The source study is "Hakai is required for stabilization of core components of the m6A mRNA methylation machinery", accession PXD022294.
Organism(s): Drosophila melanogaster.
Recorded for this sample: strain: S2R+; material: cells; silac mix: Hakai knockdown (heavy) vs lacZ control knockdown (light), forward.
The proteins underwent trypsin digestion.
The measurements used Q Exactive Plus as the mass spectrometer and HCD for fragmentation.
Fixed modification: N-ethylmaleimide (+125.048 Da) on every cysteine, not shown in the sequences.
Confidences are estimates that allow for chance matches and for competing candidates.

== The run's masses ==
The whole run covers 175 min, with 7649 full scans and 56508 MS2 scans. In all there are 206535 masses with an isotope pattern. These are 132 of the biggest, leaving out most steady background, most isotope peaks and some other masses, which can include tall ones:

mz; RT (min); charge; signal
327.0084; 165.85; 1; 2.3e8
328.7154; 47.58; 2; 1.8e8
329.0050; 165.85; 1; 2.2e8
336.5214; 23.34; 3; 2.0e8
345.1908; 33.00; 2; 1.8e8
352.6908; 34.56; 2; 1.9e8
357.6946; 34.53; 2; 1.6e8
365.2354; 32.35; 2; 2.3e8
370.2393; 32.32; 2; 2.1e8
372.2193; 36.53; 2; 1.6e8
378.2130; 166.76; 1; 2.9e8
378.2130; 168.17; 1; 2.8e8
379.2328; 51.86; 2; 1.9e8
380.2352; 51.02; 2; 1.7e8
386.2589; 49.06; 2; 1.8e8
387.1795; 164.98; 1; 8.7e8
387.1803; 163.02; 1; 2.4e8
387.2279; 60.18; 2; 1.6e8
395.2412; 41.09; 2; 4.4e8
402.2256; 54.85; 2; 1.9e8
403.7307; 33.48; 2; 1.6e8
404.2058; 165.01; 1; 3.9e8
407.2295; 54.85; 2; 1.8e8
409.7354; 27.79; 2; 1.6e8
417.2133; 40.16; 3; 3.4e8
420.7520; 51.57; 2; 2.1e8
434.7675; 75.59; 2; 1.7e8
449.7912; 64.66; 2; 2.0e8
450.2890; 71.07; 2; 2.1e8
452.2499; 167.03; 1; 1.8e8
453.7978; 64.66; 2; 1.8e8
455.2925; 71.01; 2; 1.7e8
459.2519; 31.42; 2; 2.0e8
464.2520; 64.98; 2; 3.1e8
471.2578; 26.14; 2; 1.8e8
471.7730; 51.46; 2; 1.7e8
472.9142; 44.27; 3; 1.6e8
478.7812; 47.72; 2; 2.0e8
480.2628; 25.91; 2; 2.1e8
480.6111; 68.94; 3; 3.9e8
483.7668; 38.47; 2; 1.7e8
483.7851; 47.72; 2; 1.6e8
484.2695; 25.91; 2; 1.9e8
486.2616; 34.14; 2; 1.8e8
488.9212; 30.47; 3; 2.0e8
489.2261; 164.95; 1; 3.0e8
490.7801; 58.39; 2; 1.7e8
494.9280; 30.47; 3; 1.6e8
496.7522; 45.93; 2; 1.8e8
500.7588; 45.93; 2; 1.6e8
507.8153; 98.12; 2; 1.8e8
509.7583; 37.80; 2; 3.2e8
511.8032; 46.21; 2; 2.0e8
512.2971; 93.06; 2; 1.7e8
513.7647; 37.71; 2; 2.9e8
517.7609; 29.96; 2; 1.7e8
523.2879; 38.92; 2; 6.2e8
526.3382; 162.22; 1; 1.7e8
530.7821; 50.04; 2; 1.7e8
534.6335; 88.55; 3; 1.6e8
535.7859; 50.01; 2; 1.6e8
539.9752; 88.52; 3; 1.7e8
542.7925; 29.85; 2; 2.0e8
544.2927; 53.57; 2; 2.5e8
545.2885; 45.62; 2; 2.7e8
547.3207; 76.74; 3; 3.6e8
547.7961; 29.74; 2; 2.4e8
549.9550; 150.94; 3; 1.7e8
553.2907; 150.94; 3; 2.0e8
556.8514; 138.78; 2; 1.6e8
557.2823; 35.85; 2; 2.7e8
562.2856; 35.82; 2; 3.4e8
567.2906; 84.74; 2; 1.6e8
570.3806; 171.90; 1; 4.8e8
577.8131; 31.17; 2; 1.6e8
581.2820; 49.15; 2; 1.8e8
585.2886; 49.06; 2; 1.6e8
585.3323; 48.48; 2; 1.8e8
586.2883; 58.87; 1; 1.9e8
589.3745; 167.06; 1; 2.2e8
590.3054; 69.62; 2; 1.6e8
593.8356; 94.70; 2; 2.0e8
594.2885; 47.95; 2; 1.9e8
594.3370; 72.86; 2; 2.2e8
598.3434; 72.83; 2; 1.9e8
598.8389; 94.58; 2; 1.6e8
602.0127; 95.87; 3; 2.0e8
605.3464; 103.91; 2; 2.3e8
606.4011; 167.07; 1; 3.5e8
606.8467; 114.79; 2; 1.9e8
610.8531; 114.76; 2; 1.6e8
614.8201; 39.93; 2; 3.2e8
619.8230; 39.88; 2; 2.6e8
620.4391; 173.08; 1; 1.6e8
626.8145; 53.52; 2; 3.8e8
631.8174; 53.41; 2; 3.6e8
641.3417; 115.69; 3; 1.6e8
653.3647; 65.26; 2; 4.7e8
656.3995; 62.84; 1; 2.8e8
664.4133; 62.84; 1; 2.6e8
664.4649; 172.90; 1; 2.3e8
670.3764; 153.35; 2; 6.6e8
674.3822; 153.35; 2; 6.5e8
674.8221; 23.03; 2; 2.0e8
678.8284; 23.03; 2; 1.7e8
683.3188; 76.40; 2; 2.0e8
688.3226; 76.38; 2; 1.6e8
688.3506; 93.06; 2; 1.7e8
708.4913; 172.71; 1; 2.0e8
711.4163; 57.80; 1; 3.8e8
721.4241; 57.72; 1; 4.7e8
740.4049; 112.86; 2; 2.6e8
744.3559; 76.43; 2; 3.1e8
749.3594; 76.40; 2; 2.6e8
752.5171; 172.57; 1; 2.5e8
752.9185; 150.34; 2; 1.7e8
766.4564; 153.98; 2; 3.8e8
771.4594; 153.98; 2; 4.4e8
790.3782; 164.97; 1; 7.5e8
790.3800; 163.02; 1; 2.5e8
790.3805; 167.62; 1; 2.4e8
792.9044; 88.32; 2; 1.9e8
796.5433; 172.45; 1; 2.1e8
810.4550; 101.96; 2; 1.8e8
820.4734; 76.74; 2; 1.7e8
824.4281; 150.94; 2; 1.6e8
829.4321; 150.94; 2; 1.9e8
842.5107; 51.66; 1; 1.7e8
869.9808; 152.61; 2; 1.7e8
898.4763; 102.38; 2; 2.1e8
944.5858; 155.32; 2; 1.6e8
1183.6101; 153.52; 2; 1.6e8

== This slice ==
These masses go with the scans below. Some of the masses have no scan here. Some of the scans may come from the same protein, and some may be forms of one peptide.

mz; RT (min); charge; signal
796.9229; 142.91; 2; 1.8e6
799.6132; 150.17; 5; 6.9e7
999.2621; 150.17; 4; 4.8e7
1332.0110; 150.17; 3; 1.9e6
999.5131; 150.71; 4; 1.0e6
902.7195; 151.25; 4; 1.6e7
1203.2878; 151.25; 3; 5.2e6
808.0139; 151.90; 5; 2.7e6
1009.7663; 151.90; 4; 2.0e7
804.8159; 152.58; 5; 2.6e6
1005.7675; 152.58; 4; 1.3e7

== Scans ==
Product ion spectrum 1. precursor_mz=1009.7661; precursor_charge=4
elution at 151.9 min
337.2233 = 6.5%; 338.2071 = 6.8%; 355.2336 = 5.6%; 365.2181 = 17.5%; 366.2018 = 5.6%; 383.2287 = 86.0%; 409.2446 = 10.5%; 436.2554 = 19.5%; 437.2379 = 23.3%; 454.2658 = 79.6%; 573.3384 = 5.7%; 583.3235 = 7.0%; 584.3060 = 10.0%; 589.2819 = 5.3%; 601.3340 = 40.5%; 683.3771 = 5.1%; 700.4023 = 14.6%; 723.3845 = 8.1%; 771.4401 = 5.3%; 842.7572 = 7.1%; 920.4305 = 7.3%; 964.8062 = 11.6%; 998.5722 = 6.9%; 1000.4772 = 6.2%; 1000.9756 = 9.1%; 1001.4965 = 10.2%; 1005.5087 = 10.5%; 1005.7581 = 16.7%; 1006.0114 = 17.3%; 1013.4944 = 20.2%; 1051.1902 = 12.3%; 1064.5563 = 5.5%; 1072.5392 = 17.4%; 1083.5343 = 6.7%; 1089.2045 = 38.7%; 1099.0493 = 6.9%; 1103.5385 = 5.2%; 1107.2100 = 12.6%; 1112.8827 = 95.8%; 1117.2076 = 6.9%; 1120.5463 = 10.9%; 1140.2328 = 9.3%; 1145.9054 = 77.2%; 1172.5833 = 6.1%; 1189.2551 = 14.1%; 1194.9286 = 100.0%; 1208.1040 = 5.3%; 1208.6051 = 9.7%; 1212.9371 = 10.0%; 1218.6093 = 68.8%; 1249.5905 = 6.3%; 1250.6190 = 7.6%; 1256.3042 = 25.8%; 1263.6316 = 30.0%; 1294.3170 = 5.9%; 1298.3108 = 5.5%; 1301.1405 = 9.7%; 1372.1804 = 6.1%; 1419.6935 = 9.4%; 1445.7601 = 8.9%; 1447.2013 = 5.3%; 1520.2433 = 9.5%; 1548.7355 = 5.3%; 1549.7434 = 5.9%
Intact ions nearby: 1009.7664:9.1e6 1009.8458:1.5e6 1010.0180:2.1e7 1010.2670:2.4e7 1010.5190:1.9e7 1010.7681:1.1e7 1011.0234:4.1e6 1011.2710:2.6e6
Possible peptides:
1) (ac)-LNLAFVANLFNNHPGLDKPEQIEGLESIEETREEK (very low, 25%)
From: Fimbrin (Fim, O61604), if the peptide is right
What each peak is:
ion	m/z
a3	355.23
b3-H2O	365.22
b3-NH3	366.20
b3	383.23
b4-H2O	436.26
b4-NH3	437.24
b4	454.27
a5	573.34
b5-H2O	583.32
b5-NH3	584.31
b5	601.33
b6-NH3	683.38
b6	700.40
b7	771.44
y22^3	842.76
y7	920.43
b9	998.57
p-NH3^4	1005.51
p-NH3^4 13C	1005.76
p-NH3^4 13C2	1006.01
y26^3	1013.49
y27^3	1051.19
y18^2	1072.54
y28^3	1089.20
y29^3	1112.88
y9	1120.55
y30^3	1145.91
y31^3	1194.93
y32^3	1218.61
y10	1249.59
y33^3	1256.30
y22^2	1263.63
y34^3	1294.32
y12	1419.69
y13	1548.74
y13 13C	1549.74

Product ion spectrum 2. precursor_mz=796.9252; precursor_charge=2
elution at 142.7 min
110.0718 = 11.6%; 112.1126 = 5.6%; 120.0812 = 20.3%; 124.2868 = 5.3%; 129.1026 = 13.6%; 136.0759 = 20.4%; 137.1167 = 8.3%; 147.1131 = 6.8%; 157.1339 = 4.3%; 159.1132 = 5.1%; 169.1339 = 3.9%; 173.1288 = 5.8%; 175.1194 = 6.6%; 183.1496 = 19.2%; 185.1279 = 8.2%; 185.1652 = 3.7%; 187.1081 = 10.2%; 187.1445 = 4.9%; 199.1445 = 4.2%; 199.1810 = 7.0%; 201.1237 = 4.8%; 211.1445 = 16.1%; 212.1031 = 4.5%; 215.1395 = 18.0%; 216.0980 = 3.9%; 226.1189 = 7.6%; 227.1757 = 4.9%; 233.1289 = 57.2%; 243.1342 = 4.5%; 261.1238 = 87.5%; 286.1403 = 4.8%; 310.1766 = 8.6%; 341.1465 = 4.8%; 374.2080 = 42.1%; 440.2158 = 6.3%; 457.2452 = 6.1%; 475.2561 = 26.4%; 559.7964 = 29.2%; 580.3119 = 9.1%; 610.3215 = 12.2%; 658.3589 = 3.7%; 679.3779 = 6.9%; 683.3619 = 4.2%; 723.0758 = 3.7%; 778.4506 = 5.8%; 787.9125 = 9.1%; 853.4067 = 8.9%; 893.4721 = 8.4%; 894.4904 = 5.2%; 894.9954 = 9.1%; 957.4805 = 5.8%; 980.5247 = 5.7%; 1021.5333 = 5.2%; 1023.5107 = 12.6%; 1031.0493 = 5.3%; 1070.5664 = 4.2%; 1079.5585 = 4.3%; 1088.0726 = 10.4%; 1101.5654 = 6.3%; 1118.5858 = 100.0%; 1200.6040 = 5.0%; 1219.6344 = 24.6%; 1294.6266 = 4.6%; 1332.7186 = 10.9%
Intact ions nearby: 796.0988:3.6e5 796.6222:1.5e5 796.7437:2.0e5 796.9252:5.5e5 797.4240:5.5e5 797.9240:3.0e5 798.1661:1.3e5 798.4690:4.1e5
Possible peptides:
1) (+26)-SFLTPQDVVNGVYK (moderate, 80%)
From: Fimbrin (Fim, O61604), if the peptide is right
What each peak is:
ion	m/z
immonium F	120.08
y1-H2O	129.10
immonium Y	136.08
y1	147.11
internal-LT-CO	187.14
internal-VV	199.14
internal-LT	215.14
internal-PQ	226.12
a2	233.13
b2	261.12
y2	310.18
internal-PQD	341.15
b3	374.21
internal-PQDV	440.22
b4-H2O	457.25
b4	475.26
y10^2	559.80
y5	580.31
y11^2	610.32
y6	679.38
y7	778.45
p-H2O^2	787.91
y8	893.47
y9	1021.53
y10-NH3	1101.57
y10	1118.59
y11	1219.63
y12	1332.72

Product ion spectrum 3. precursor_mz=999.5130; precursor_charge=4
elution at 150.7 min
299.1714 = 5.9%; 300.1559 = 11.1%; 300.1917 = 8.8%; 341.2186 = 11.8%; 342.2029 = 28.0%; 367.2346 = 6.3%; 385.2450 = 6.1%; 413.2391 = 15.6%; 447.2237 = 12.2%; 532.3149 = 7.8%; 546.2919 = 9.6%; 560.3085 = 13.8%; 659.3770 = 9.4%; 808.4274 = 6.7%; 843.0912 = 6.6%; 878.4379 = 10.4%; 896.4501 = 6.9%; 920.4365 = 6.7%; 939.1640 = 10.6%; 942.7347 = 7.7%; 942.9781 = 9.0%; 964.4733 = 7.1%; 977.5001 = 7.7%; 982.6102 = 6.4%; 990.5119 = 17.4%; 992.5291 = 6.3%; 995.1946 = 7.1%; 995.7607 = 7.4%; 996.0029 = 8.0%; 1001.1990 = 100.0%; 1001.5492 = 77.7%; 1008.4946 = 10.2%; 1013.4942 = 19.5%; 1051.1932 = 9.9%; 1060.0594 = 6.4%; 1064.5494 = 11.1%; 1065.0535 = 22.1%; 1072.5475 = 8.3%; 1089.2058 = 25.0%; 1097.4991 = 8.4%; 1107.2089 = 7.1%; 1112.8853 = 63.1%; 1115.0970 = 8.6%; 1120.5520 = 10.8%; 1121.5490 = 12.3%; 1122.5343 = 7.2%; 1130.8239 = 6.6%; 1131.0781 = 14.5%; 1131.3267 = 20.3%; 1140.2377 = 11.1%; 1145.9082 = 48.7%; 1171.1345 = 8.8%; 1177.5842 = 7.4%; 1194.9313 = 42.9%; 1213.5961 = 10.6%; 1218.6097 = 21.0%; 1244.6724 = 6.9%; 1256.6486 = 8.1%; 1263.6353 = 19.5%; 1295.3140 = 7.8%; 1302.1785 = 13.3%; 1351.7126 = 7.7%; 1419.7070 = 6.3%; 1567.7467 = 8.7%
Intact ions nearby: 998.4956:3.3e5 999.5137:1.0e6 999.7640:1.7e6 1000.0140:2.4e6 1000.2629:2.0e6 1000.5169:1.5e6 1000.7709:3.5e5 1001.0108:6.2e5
Possible peptides:
1) LN(deam)LAFVANLFNNHPGLDKPEQIEGLESIEETREEK (high, 85%)
From: Fimbrin (Fim, O61604)
What each peak is:
ion	m/z
internal-ANL	299.17
internal-N(deam)LA	300.16
b3	342.20
a4	385.25
b4	413.24
internal-N(deam)LAF	447.22
a5	532.31
b5	560.31
b6	659.38
y7	920.44
y25^3	964.47
y17^2	1008.49
y26^3	1013.49
y27^3	1051.19
y18^2	1072.55
y28^3	1089.21
y29^3	1112.89
y9	1120.55
y19-NH3^2	1121.55
y30^3	1145.91
y20-H2O^2	1177.58
y31^3	1194.93
y32^3	1218.61
y22^2	1263.64
y12	1419.71

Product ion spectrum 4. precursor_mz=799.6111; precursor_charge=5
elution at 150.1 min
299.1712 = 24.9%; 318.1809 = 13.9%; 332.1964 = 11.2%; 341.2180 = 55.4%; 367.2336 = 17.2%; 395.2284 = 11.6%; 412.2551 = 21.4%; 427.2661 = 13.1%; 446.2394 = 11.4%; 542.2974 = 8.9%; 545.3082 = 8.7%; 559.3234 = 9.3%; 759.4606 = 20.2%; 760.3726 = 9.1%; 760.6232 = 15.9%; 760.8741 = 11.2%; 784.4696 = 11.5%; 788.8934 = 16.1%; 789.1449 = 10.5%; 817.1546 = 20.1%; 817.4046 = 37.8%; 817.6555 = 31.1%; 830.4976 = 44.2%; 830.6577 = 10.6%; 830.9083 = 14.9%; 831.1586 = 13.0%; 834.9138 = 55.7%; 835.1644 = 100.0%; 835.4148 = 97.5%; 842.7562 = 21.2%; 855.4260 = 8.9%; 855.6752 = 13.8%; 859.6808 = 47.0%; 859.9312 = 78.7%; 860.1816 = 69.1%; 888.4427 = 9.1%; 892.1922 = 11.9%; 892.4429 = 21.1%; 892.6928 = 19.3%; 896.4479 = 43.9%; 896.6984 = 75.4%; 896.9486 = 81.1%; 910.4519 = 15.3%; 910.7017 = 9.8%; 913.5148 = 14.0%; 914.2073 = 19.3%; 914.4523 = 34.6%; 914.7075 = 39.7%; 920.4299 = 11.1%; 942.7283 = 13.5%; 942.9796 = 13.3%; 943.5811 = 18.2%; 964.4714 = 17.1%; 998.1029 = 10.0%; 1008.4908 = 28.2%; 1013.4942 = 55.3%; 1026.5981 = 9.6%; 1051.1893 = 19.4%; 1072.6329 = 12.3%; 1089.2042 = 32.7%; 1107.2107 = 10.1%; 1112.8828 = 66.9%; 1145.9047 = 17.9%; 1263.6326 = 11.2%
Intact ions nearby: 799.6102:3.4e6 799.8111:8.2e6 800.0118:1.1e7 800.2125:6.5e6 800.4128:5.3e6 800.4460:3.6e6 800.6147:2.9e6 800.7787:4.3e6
Relative to scan 3, the neutral mass is about 1.00 Da lighter. Shared peaks include that scan's y17^2, y22^2, y25^3, y26^3, y27^3, y28^3, y29^3 and y30^3.
Possible peptides:
1) LNLAFVANLFNNHPGLDKPEQIEGLESIEETREEK (high, 90%)
From: Fimbrin (Fim, O61604)
What each peak is:
ion	m/z
internal-NLA	299.17
internal-AFV	318.18
internal-LAF	332.20
b3	341.22
b4-NH3	395.23
b4	412.26
internal-NLAF	446.24
b5-NH3	542.30
b5	559.32
y22^3	842.76
y23^3	888.44
y7	920.43
y25^3	964.47
y17^2	1008.49
y26^3	1013.49
y27^3	1051.19
y28^3	1089.20
y29^3	1112.88
y30^3	1145.90
y22^2	1263.63
Likely also present: KGQLPFIELNGEEIADSAIIIK, 3+, precursor 800.12. Ions: b4 427.27, y7 759.46, b7 784.47, y8 830.50, b8 913.51, y9 943.58, b9 1026.60

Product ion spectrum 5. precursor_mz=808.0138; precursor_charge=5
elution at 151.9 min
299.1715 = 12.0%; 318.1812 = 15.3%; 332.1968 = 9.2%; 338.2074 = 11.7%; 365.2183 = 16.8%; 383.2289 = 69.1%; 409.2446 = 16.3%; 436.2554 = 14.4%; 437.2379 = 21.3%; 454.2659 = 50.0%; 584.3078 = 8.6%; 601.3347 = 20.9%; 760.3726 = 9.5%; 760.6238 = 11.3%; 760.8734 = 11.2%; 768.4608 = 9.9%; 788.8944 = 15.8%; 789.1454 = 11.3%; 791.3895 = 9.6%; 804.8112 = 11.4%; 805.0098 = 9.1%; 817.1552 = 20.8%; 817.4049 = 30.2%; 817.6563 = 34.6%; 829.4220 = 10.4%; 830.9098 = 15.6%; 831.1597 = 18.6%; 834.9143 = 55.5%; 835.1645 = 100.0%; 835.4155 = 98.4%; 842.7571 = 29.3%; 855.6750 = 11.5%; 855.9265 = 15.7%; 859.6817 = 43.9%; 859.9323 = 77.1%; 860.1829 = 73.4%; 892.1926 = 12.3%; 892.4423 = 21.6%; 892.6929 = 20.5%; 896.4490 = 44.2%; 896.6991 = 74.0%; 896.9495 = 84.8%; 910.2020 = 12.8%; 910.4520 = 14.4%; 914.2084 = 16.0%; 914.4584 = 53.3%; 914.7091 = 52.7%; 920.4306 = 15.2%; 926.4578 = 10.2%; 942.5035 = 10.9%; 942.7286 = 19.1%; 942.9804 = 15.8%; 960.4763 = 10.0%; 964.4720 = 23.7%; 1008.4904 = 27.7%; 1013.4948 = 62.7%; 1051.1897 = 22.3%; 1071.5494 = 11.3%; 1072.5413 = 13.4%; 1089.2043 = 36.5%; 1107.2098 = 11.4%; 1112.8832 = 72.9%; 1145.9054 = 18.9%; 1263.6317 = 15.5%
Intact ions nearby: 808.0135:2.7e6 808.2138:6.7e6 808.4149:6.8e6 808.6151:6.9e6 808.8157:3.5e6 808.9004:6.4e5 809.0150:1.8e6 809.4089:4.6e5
Possible peptides:
1) (ac)-LNLAFVANLFNNHPGLDKPEQIEGLESIEETREEK (very low, 30%)
From: Fimbrin (Fim, O61604), if the peptide is right
What each peak is:
ion	m/z
internal-NLA	299.17
internal-AFV	318.18
internal-LAF	332.20
b3-H2O	365.22
b3	383.23
b4-H2O	436.26
b4-NH3	437.24
b4	454.27
b5-NH3	584.31
b5	601.33
y6	791.39
y22^3	842.76
y7	920.43
y24^3	926.46
y25^3	964.47
y17^2	1008.49
y26^3	1013.49
y27^3	1051.19
y18^2	1072.54
y28^3	1089.20
y29^3	1112.88
y30^3	1145.91
y22^2	1263.63

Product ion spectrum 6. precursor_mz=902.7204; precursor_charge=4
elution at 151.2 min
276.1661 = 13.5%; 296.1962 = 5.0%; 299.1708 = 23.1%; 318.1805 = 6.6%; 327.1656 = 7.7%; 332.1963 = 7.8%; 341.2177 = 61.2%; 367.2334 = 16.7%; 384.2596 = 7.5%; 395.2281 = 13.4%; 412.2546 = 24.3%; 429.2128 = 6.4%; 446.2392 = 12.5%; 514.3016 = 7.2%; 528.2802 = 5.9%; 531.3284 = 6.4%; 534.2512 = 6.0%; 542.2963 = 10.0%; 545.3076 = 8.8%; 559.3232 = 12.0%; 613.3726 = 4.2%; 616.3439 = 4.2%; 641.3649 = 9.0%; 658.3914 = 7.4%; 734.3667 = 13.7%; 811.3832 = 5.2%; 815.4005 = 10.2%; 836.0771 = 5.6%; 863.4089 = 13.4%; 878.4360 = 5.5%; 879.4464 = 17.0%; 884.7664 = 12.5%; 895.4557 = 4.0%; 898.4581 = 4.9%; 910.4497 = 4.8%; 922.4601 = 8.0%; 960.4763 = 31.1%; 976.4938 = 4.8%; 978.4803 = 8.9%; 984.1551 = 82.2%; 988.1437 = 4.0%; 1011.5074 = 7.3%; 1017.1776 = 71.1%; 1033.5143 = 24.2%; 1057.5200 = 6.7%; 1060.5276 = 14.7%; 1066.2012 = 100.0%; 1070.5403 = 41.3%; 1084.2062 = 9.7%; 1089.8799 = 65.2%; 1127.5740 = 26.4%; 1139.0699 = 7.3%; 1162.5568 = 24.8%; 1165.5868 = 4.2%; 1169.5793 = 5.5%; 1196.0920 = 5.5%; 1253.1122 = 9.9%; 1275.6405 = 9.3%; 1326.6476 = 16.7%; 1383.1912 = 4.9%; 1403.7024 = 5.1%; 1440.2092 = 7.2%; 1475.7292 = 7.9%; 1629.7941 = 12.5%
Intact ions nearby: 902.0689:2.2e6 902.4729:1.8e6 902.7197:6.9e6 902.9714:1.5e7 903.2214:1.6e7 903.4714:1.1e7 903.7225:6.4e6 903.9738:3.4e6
Compared with scan 4, the neutral mass is about 386.17 Da lighter. Recurring here: scan 4's b3, b4 and b5. Shifted by that mass, divided by the ion's charge: scan 4's y7 to 534.25 (y4 here), y17^2 to 815.40 (y14^2 here), y22^2 to 1070.54 (y19^2 here), y26^3 to 884.77 (y23^3 here), y27^3 to 922.46 (y24^3 here).
Possible peptides:
1) LNLAFVANLFNNHPGLDKPEQIEGLESIEETR (very high, 99%)
From: Fimbrin (Fim, O61604)
What each peak is:
ion	m/z
y2	276.17
internal-NLA	299.17
internal-AFV	318.18
internal-LAF	332.20
b3	341.22
a4	384.26
b4-NH3	395.23
b4	412.25
internal-NLAF	446.24
a5	531.33
y4	534.25
b5-NH3	542.30
b5	559.32
b6-NH3	641.36
b6	658.39
y6	734.37
y14^2	815.40
y7	863.41
y15^2	879.45
y23^3	884.77
p-NH3^4	898.46
y24^3	922.46
y25^3	960.48
y8	976.49
y26^3	984.16
y27^3	1017.18
y9	1033.51
y28^3	1066.20
y19^2	1070.54
y29^3	1089.88
y30^3	1127.57
y20^2	1139.07
y10	1162.56
y31^3	1165.59
y21^2	1196.09
y22^2	1253.11
y11	1275.64
y23^2	1326.65
y24^2	1383.19
y12	1403.70
y25^2	1440.21
y26^2	1475.73
y14	1629.79

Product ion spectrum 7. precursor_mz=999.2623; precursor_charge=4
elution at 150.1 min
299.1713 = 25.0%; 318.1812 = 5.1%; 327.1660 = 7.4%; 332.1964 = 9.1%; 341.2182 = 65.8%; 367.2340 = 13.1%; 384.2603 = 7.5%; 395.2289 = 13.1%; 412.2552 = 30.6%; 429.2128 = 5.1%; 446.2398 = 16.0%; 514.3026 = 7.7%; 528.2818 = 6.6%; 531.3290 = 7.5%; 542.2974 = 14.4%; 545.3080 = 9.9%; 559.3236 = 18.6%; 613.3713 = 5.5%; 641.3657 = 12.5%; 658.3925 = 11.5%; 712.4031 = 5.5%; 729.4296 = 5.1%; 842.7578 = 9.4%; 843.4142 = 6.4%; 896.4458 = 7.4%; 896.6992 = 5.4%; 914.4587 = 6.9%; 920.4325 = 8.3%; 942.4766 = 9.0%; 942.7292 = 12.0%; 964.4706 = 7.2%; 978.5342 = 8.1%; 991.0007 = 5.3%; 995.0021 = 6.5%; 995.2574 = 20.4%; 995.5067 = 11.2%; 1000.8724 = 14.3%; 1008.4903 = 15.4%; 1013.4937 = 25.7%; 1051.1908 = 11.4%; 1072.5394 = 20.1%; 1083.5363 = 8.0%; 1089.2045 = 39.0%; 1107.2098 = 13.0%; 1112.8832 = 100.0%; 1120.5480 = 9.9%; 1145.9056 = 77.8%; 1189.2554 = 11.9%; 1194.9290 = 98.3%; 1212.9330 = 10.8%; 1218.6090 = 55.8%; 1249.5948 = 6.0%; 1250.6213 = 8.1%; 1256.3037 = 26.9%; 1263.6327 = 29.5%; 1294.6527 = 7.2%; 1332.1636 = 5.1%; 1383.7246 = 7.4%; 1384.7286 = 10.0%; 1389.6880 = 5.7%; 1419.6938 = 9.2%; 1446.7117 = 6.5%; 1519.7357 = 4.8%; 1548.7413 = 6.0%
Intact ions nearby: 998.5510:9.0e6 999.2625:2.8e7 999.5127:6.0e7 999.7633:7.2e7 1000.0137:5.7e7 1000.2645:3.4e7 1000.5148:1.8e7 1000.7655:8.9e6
Same neutral mass as scan 4, at another charge and at about the same time. Recurring here: that scan's y22^2, y22^3, y25^3, y26^3, y27^3, y28^3, y29^3 and y30^3.
Possible peptides:
1) LNLAFVANLFNNHPGLDKPEQIEGLESIEETREEK (very high, 98%)
From: Fimbrin (Fim, O61604)
What each peak is:
ion	m/z
internal-NLA	299.17
internal-AFV	318.18
internal-LAF	332.20
b3	341.22
a4	384.26
b4-NH3	395.23
b4	412.26
internal-NLAF	446.24
a5	531.33
b5-NH3	542.30
b5	559.32
b6-NH3	641.37
b6	658.39
b7-NH3	712.40
b7	729.43
y22^3	842.76
y7	920.43
y33^4	942.48
y33^4 13C	942.73
y25^3	964.47
p-NH3^4	995.00
p-NH3^4 13C	995.26
p-NH3^4 13C2	995.51
y17^2	1008.49
y26^3	1013.49
y27^3	1051.19
y18^2	1072.54
y28^3	1089.20
y29^3	1112.88
y9	1120.55
y30^3	1145.91
y31^3	1194.93
y32^3	1218.61
y10	1249.59
y33^3	1256.30
y22^2	1263.63
y23^2	1332.16
y12	1419.69
y26^2	1519.74
y13	1548.74

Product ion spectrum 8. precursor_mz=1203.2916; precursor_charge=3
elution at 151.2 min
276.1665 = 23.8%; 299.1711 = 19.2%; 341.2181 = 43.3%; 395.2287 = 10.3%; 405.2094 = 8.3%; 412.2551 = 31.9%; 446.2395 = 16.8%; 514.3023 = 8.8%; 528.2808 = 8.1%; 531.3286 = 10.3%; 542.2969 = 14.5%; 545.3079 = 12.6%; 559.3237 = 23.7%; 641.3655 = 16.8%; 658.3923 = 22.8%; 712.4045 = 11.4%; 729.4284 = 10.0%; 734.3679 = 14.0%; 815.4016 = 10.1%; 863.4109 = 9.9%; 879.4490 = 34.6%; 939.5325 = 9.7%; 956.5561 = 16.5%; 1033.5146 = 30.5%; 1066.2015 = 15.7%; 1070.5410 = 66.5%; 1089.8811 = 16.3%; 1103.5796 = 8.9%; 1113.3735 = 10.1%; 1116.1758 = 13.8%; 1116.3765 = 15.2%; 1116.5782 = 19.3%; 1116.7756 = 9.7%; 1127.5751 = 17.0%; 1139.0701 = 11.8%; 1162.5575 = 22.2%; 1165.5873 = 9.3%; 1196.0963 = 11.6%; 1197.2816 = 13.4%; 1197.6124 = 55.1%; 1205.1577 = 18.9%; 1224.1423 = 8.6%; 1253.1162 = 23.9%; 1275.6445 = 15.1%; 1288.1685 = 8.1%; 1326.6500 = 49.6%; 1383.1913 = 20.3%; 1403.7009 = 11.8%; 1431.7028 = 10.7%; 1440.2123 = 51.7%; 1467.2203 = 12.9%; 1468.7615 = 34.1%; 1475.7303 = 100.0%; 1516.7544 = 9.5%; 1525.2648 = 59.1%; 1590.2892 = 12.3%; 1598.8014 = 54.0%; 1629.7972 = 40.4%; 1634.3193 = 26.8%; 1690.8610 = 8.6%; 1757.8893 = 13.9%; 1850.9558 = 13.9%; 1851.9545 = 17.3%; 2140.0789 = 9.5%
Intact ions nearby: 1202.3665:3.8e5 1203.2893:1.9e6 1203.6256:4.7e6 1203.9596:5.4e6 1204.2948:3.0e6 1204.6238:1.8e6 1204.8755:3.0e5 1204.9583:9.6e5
The same neutral mass as scan 6, in a different charge state and at about the same time. Recurring here: that scan's y22^2, y23^2, y24^2, y25^2, y26^2, y29^3, y30^3 and y31^3.
Possible peptides:
1) LNLAFVANLFNNHPGLDKPEQIEGLESIEETR (very high, 98%)
From: Fimbrin (Fim, O61604)
What each peak is:
ion	m/z
y2	276.17
internal-NLA	299.17
b3	341.22
b4-NH3	395.23
y3	405.21
b4	412.26
internal-NLAF	446.24
a5	531.33
b5-NH3	542.30
b5	559.32
b6-NH3	641.37
b6	658.39
b7-NH3	712.40
b7	729.43
y6	734.37
y14^2	815.40
y7	863.41
y15^2	879.45
b9-NH3	939.53
b9	956.56
y9	1033.51
y19^2	1070.54
y29^3	1089.88
y30^3	1127.58
y20^2	1139.07
y10	1162.56
y31^3	1165.59
y21^2	1196.10
p-H2O^3	1197.28
p-NH3^3	1197.61
y22^2	1253.12
y11	1275.64
b23^2	1288.17
y23^2	1326.65
y24^2	1383.19
y12	1403.70
y25-NH3^2	1431.70
y25^2	1440.21
y26-NH3^2	1467.22
b13	1468.76
y26^2	1475.73
y27-NH3^2	1516.75
y27^2	1525.26
y28-NH3^2	1590.29
y28^2	1598.80
y14	1629.80
y29^2	1634.32
y30^2	1690.86
y15	1757.89
b17	1850.96
b17 13C	1851.95
y19	2140.08

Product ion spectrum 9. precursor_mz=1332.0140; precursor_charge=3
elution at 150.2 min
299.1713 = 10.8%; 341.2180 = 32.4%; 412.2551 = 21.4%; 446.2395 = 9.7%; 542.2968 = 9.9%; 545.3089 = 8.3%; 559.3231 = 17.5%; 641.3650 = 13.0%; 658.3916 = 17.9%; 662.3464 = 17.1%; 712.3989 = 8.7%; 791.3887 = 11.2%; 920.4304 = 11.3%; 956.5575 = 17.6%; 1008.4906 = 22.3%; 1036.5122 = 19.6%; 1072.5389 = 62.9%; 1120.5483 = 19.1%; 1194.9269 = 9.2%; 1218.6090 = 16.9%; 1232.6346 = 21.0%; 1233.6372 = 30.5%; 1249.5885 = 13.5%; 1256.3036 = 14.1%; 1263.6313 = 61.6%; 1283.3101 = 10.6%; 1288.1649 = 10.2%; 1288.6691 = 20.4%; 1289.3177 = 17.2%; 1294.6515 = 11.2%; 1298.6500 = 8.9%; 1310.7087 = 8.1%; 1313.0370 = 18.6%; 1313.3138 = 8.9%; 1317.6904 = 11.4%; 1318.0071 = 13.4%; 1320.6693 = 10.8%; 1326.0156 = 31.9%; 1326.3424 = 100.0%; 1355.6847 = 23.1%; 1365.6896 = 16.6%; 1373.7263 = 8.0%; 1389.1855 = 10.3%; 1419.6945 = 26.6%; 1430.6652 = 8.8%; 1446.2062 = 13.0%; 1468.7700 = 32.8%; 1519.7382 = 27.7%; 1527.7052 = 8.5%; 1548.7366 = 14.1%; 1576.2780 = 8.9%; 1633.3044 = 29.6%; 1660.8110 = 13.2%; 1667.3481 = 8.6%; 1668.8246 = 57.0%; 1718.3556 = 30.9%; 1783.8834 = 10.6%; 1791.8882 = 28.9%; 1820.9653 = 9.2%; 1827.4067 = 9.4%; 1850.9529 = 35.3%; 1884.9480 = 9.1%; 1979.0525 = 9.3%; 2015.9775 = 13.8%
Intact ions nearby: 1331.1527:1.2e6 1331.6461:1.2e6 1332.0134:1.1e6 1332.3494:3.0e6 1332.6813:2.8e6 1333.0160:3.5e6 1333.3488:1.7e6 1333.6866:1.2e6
The same neutral mass as scan 7, at another charge and at about the same time. Recurring here: scan 7's y12, y13, y17^2, y18^2, y22^2, y26^2, y32^3 and y33^3.
Possible peptides:
1) LNLAFVANLFNNHPGLDKPEQIEGLESIEETREEK (very high, 99%)
From: Fimbrin (Fim, O61604)
What each peak is:
ion	m/z
internal-NLA	299.17
b3	341.22
b4	412.26
internal-NLAF	446.24
b5-NH3	542.30
b5	559.32
b6-NH3	641.37
b6	658.39
y5	662.35
b7-NH3	712.40
y6	791.39
y7	920.43
b9	956.56
y17^2	1008.49
y18^2	1072.54
y9	1120.55
y32^3	1218.61
y10	1249.59
y33^3	1256.30
y22^2	1263.63
b23^2	1288.16
b23^2 13C	1288.67
p-H2O^3	1326.02
p-NH3^3	1326.34
y24^2	1389.19
y12	1419.69
y25^2	1446.21
b13	1468.77
y26^2	1519.74
y13	1548.74
y27^2	1576.28
y28^2	1633.30
y29^2	1668.82
y30^2	1718.36
y31^2	1791.89
y32^2	1827.41
b17	1850.95
b18	1979.05
y17	2015.98

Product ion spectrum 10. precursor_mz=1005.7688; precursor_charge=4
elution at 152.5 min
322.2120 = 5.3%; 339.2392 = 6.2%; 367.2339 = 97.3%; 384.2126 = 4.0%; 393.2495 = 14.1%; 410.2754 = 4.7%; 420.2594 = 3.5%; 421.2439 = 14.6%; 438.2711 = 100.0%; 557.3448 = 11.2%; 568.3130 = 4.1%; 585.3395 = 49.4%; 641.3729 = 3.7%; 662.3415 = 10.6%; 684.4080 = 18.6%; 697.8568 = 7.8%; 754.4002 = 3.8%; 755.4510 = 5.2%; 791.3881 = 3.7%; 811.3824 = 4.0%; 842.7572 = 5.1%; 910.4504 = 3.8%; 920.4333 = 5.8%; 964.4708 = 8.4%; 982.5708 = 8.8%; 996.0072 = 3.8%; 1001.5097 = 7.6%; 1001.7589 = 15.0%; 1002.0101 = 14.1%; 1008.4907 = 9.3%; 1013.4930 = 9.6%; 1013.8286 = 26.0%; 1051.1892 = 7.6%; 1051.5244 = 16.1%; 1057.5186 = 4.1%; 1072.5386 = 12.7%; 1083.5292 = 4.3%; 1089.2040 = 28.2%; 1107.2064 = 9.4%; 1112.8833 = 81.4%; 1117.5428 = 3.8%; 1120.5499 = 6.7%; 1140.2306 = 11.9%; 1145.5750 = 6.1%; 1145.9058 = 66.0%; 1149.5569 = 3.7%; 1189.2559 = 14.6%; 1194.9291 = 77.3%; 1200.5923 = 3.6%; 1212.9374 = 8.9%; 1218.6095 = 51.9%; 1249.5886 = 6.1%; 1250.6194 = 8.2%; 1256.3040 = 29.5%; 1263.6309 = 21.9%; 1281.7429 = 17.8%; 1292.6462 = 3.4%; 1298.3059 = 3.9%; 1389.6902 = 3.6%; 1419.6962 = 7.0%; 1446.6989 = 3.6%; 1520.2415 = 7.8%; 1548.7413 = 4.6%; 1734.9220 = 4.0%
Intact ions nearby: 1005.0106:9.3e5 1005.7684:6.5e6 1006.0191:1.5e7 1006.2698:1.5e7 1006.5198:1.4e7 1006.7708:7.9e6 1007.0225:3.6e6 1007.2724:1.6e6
Against scan 9, this peptide measures about 26.03 Da heavier. Recurring here: that scan's y10, y12, y13, y17^2, y18^2, y22^2, y32^3 and y33^3. Moved by the same mass: scan 9's b3 to 367.23, b4 to 438.27, b5 to 585.34, b6 to 684.41, b9 to 982.57.
Possible peptides:
1) (+26)-LNLAFVANLFNNHPGLDKPEQIEGLESIEETREEK (high, 85%)
From: Fimbrin (Fim, O61604)
What each peak is:
ion	m/z
a3	339.24
b3	367.23
a4	410.28
b4-H2O	420.26
b4-NH3	421.24
b4	438.27
a5	557.34
b5-NH3	568.31
b5	585.34
y5	662.34
b6	684.41
b7	755.45
y6	791.39
y22^3	842.76
y7	920.43
y25^3	964.47
b9	982.57
p-NH3^4	1001.51
p-NH3^4 13C	1001.76
p-NH3^4 13C2	1002.01
y17^2	1008.49
y26^3	1013.49
y26^3 13C	1013.83
y27^3	1051.19
y27^3 13C	1051.52
y18^2	1072.54
y28^3	1089.20
y29^3	1112.88
y9	1120.55
y30^3	1145.91
y31^3	1194.93
y32^3	1218.61
y10	1249.59
y33^3	1256.30
y22^2	1263.63
y12	1419.70
y13	1548.74

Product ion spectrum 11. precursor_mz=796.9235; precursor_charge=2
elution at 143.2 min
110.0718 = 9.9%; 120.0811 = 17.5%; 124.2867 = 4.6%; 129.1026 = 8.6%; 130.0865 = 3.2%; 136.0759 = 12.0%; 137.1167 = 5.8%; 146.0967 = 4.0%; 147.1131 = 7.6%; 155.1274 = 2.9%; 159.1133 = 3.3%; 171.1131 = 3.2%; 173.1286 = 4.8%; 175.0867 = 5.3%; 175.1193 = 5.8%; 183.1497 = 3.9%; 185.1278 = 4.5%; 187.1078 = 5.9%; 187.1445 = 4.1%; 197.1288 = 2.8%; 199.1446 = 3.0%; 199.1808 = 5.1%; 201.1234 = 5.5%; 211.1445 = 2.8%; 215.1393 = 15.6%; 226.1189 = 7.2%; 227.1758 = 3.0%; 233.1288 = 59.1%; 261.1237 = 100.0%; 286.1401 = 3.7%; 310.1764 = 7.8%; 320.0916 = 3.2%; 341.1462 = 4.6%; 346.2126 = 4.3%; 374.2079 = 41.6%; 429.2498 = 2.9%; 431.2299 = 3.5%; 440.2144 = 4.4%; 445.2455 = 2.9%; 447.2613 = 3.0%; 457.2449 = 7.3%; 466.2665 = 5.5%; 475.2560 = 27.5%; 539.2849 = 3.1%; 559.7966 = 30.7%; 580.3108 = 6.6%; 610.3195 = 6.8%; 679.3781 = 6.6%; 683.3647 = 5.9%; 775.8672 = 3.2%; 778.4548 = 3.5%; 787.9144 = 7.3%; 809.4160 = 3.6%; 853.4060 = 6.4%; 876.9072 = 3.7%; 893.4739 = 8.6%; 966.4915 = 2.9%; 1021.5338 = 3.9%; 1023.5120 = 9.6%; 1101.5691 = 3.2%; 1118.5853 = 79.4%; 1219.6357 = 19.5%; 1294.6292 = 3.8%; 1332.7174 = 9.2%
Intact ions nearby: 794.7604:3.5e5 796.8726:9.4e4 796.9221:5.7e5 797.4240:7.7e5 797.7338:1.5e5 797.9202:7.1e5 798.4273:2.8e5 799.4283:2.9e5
Possible peptides:
1) (+26)-SFLTPQDVVNGVYK (high, 85%)
From: Fimbrin (Fim, O61604)
What each peak is:
ion	m/z
immonium F	120.08
y1-H2O	129.10
y1-NH3	130.09
immonium Y	136.08
y1	147.11
internal-LT-CO	187.14
internal-LT-H2O	197.13
internal-VV	199.14
internal-LT	215.14
internal-PQ	226.12
a2	233.13
b2	261.12
y2	310.18
internal-PQD	341.15
a3	346.21
b3	374.21
internal-PQDV	440.21
a4	447.26
b4-H2O	457.24
y4	466.27
b4	475.26
internal-PQDVV	539.28
y10^2	559.80
y5	580.31
y11^2	610.32
y6	679.38
p-H2O^2	787.91
y8	893.47
y9	1021.53
y10-NH3	1101.57
y10	1118.59
y11	1219.64
y12	1332.72

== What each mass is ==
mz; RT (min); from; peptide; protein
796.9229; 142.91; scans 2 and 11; (+26)-SFLTPQDVVNGVYK; Fim
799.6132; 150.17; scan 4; LNLAFVANLFNNHPGLDKPEQIEGLESIEETREEK; Fim
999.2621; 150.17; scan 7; LNLAFVANLFNNHPGLDKPEQIEGLESIEETREEK; Fim
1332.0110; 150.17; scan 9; LNLAFVANLFNNHPGLDKPEQIEGLESIEETREEK; Fim
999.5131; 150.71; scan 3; LN(deam)LAFVANLFNNHPGLDKPEQIEGLESIEETREEK; Fim
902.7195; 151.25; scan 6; LNLAFVANLFNNHPGLDKPEQIEGLESIEETR; Fim
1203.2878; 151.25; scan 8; LNLAFVANLFNNHPGLDKPEQIEGLESIEETR; Fim
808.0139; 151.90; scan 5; (ac)-LNLAFVANLFNNHPGLDKPEQIEGLESIEETREEK (only a guess); Fim, if the peptide is right
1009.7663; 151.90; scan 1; (ac)-LNLAFVANLFNNHPGLDKPEQIEGLESIEETREEK (only a guess); Fim, if the peptide is right
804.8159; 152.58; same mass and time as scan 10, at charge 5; (+26)-LNLAFVANLFNNHPGLDKPEQIEGLESIEETREEK; Fim
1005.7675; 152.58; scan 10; (+26)-LNLAFVANLFNNHPGLDKPEQIEGLESIEETREEK; Fim

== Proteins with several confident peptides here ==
- Scans 3, 4, 6, 7, 8, 9, 10 and 11: 3 peptides of Fimbrin (Fim, O61604). These scans cover residues 347-395 of its 640 residues. Scans 1, 2 and 5 may belong here too.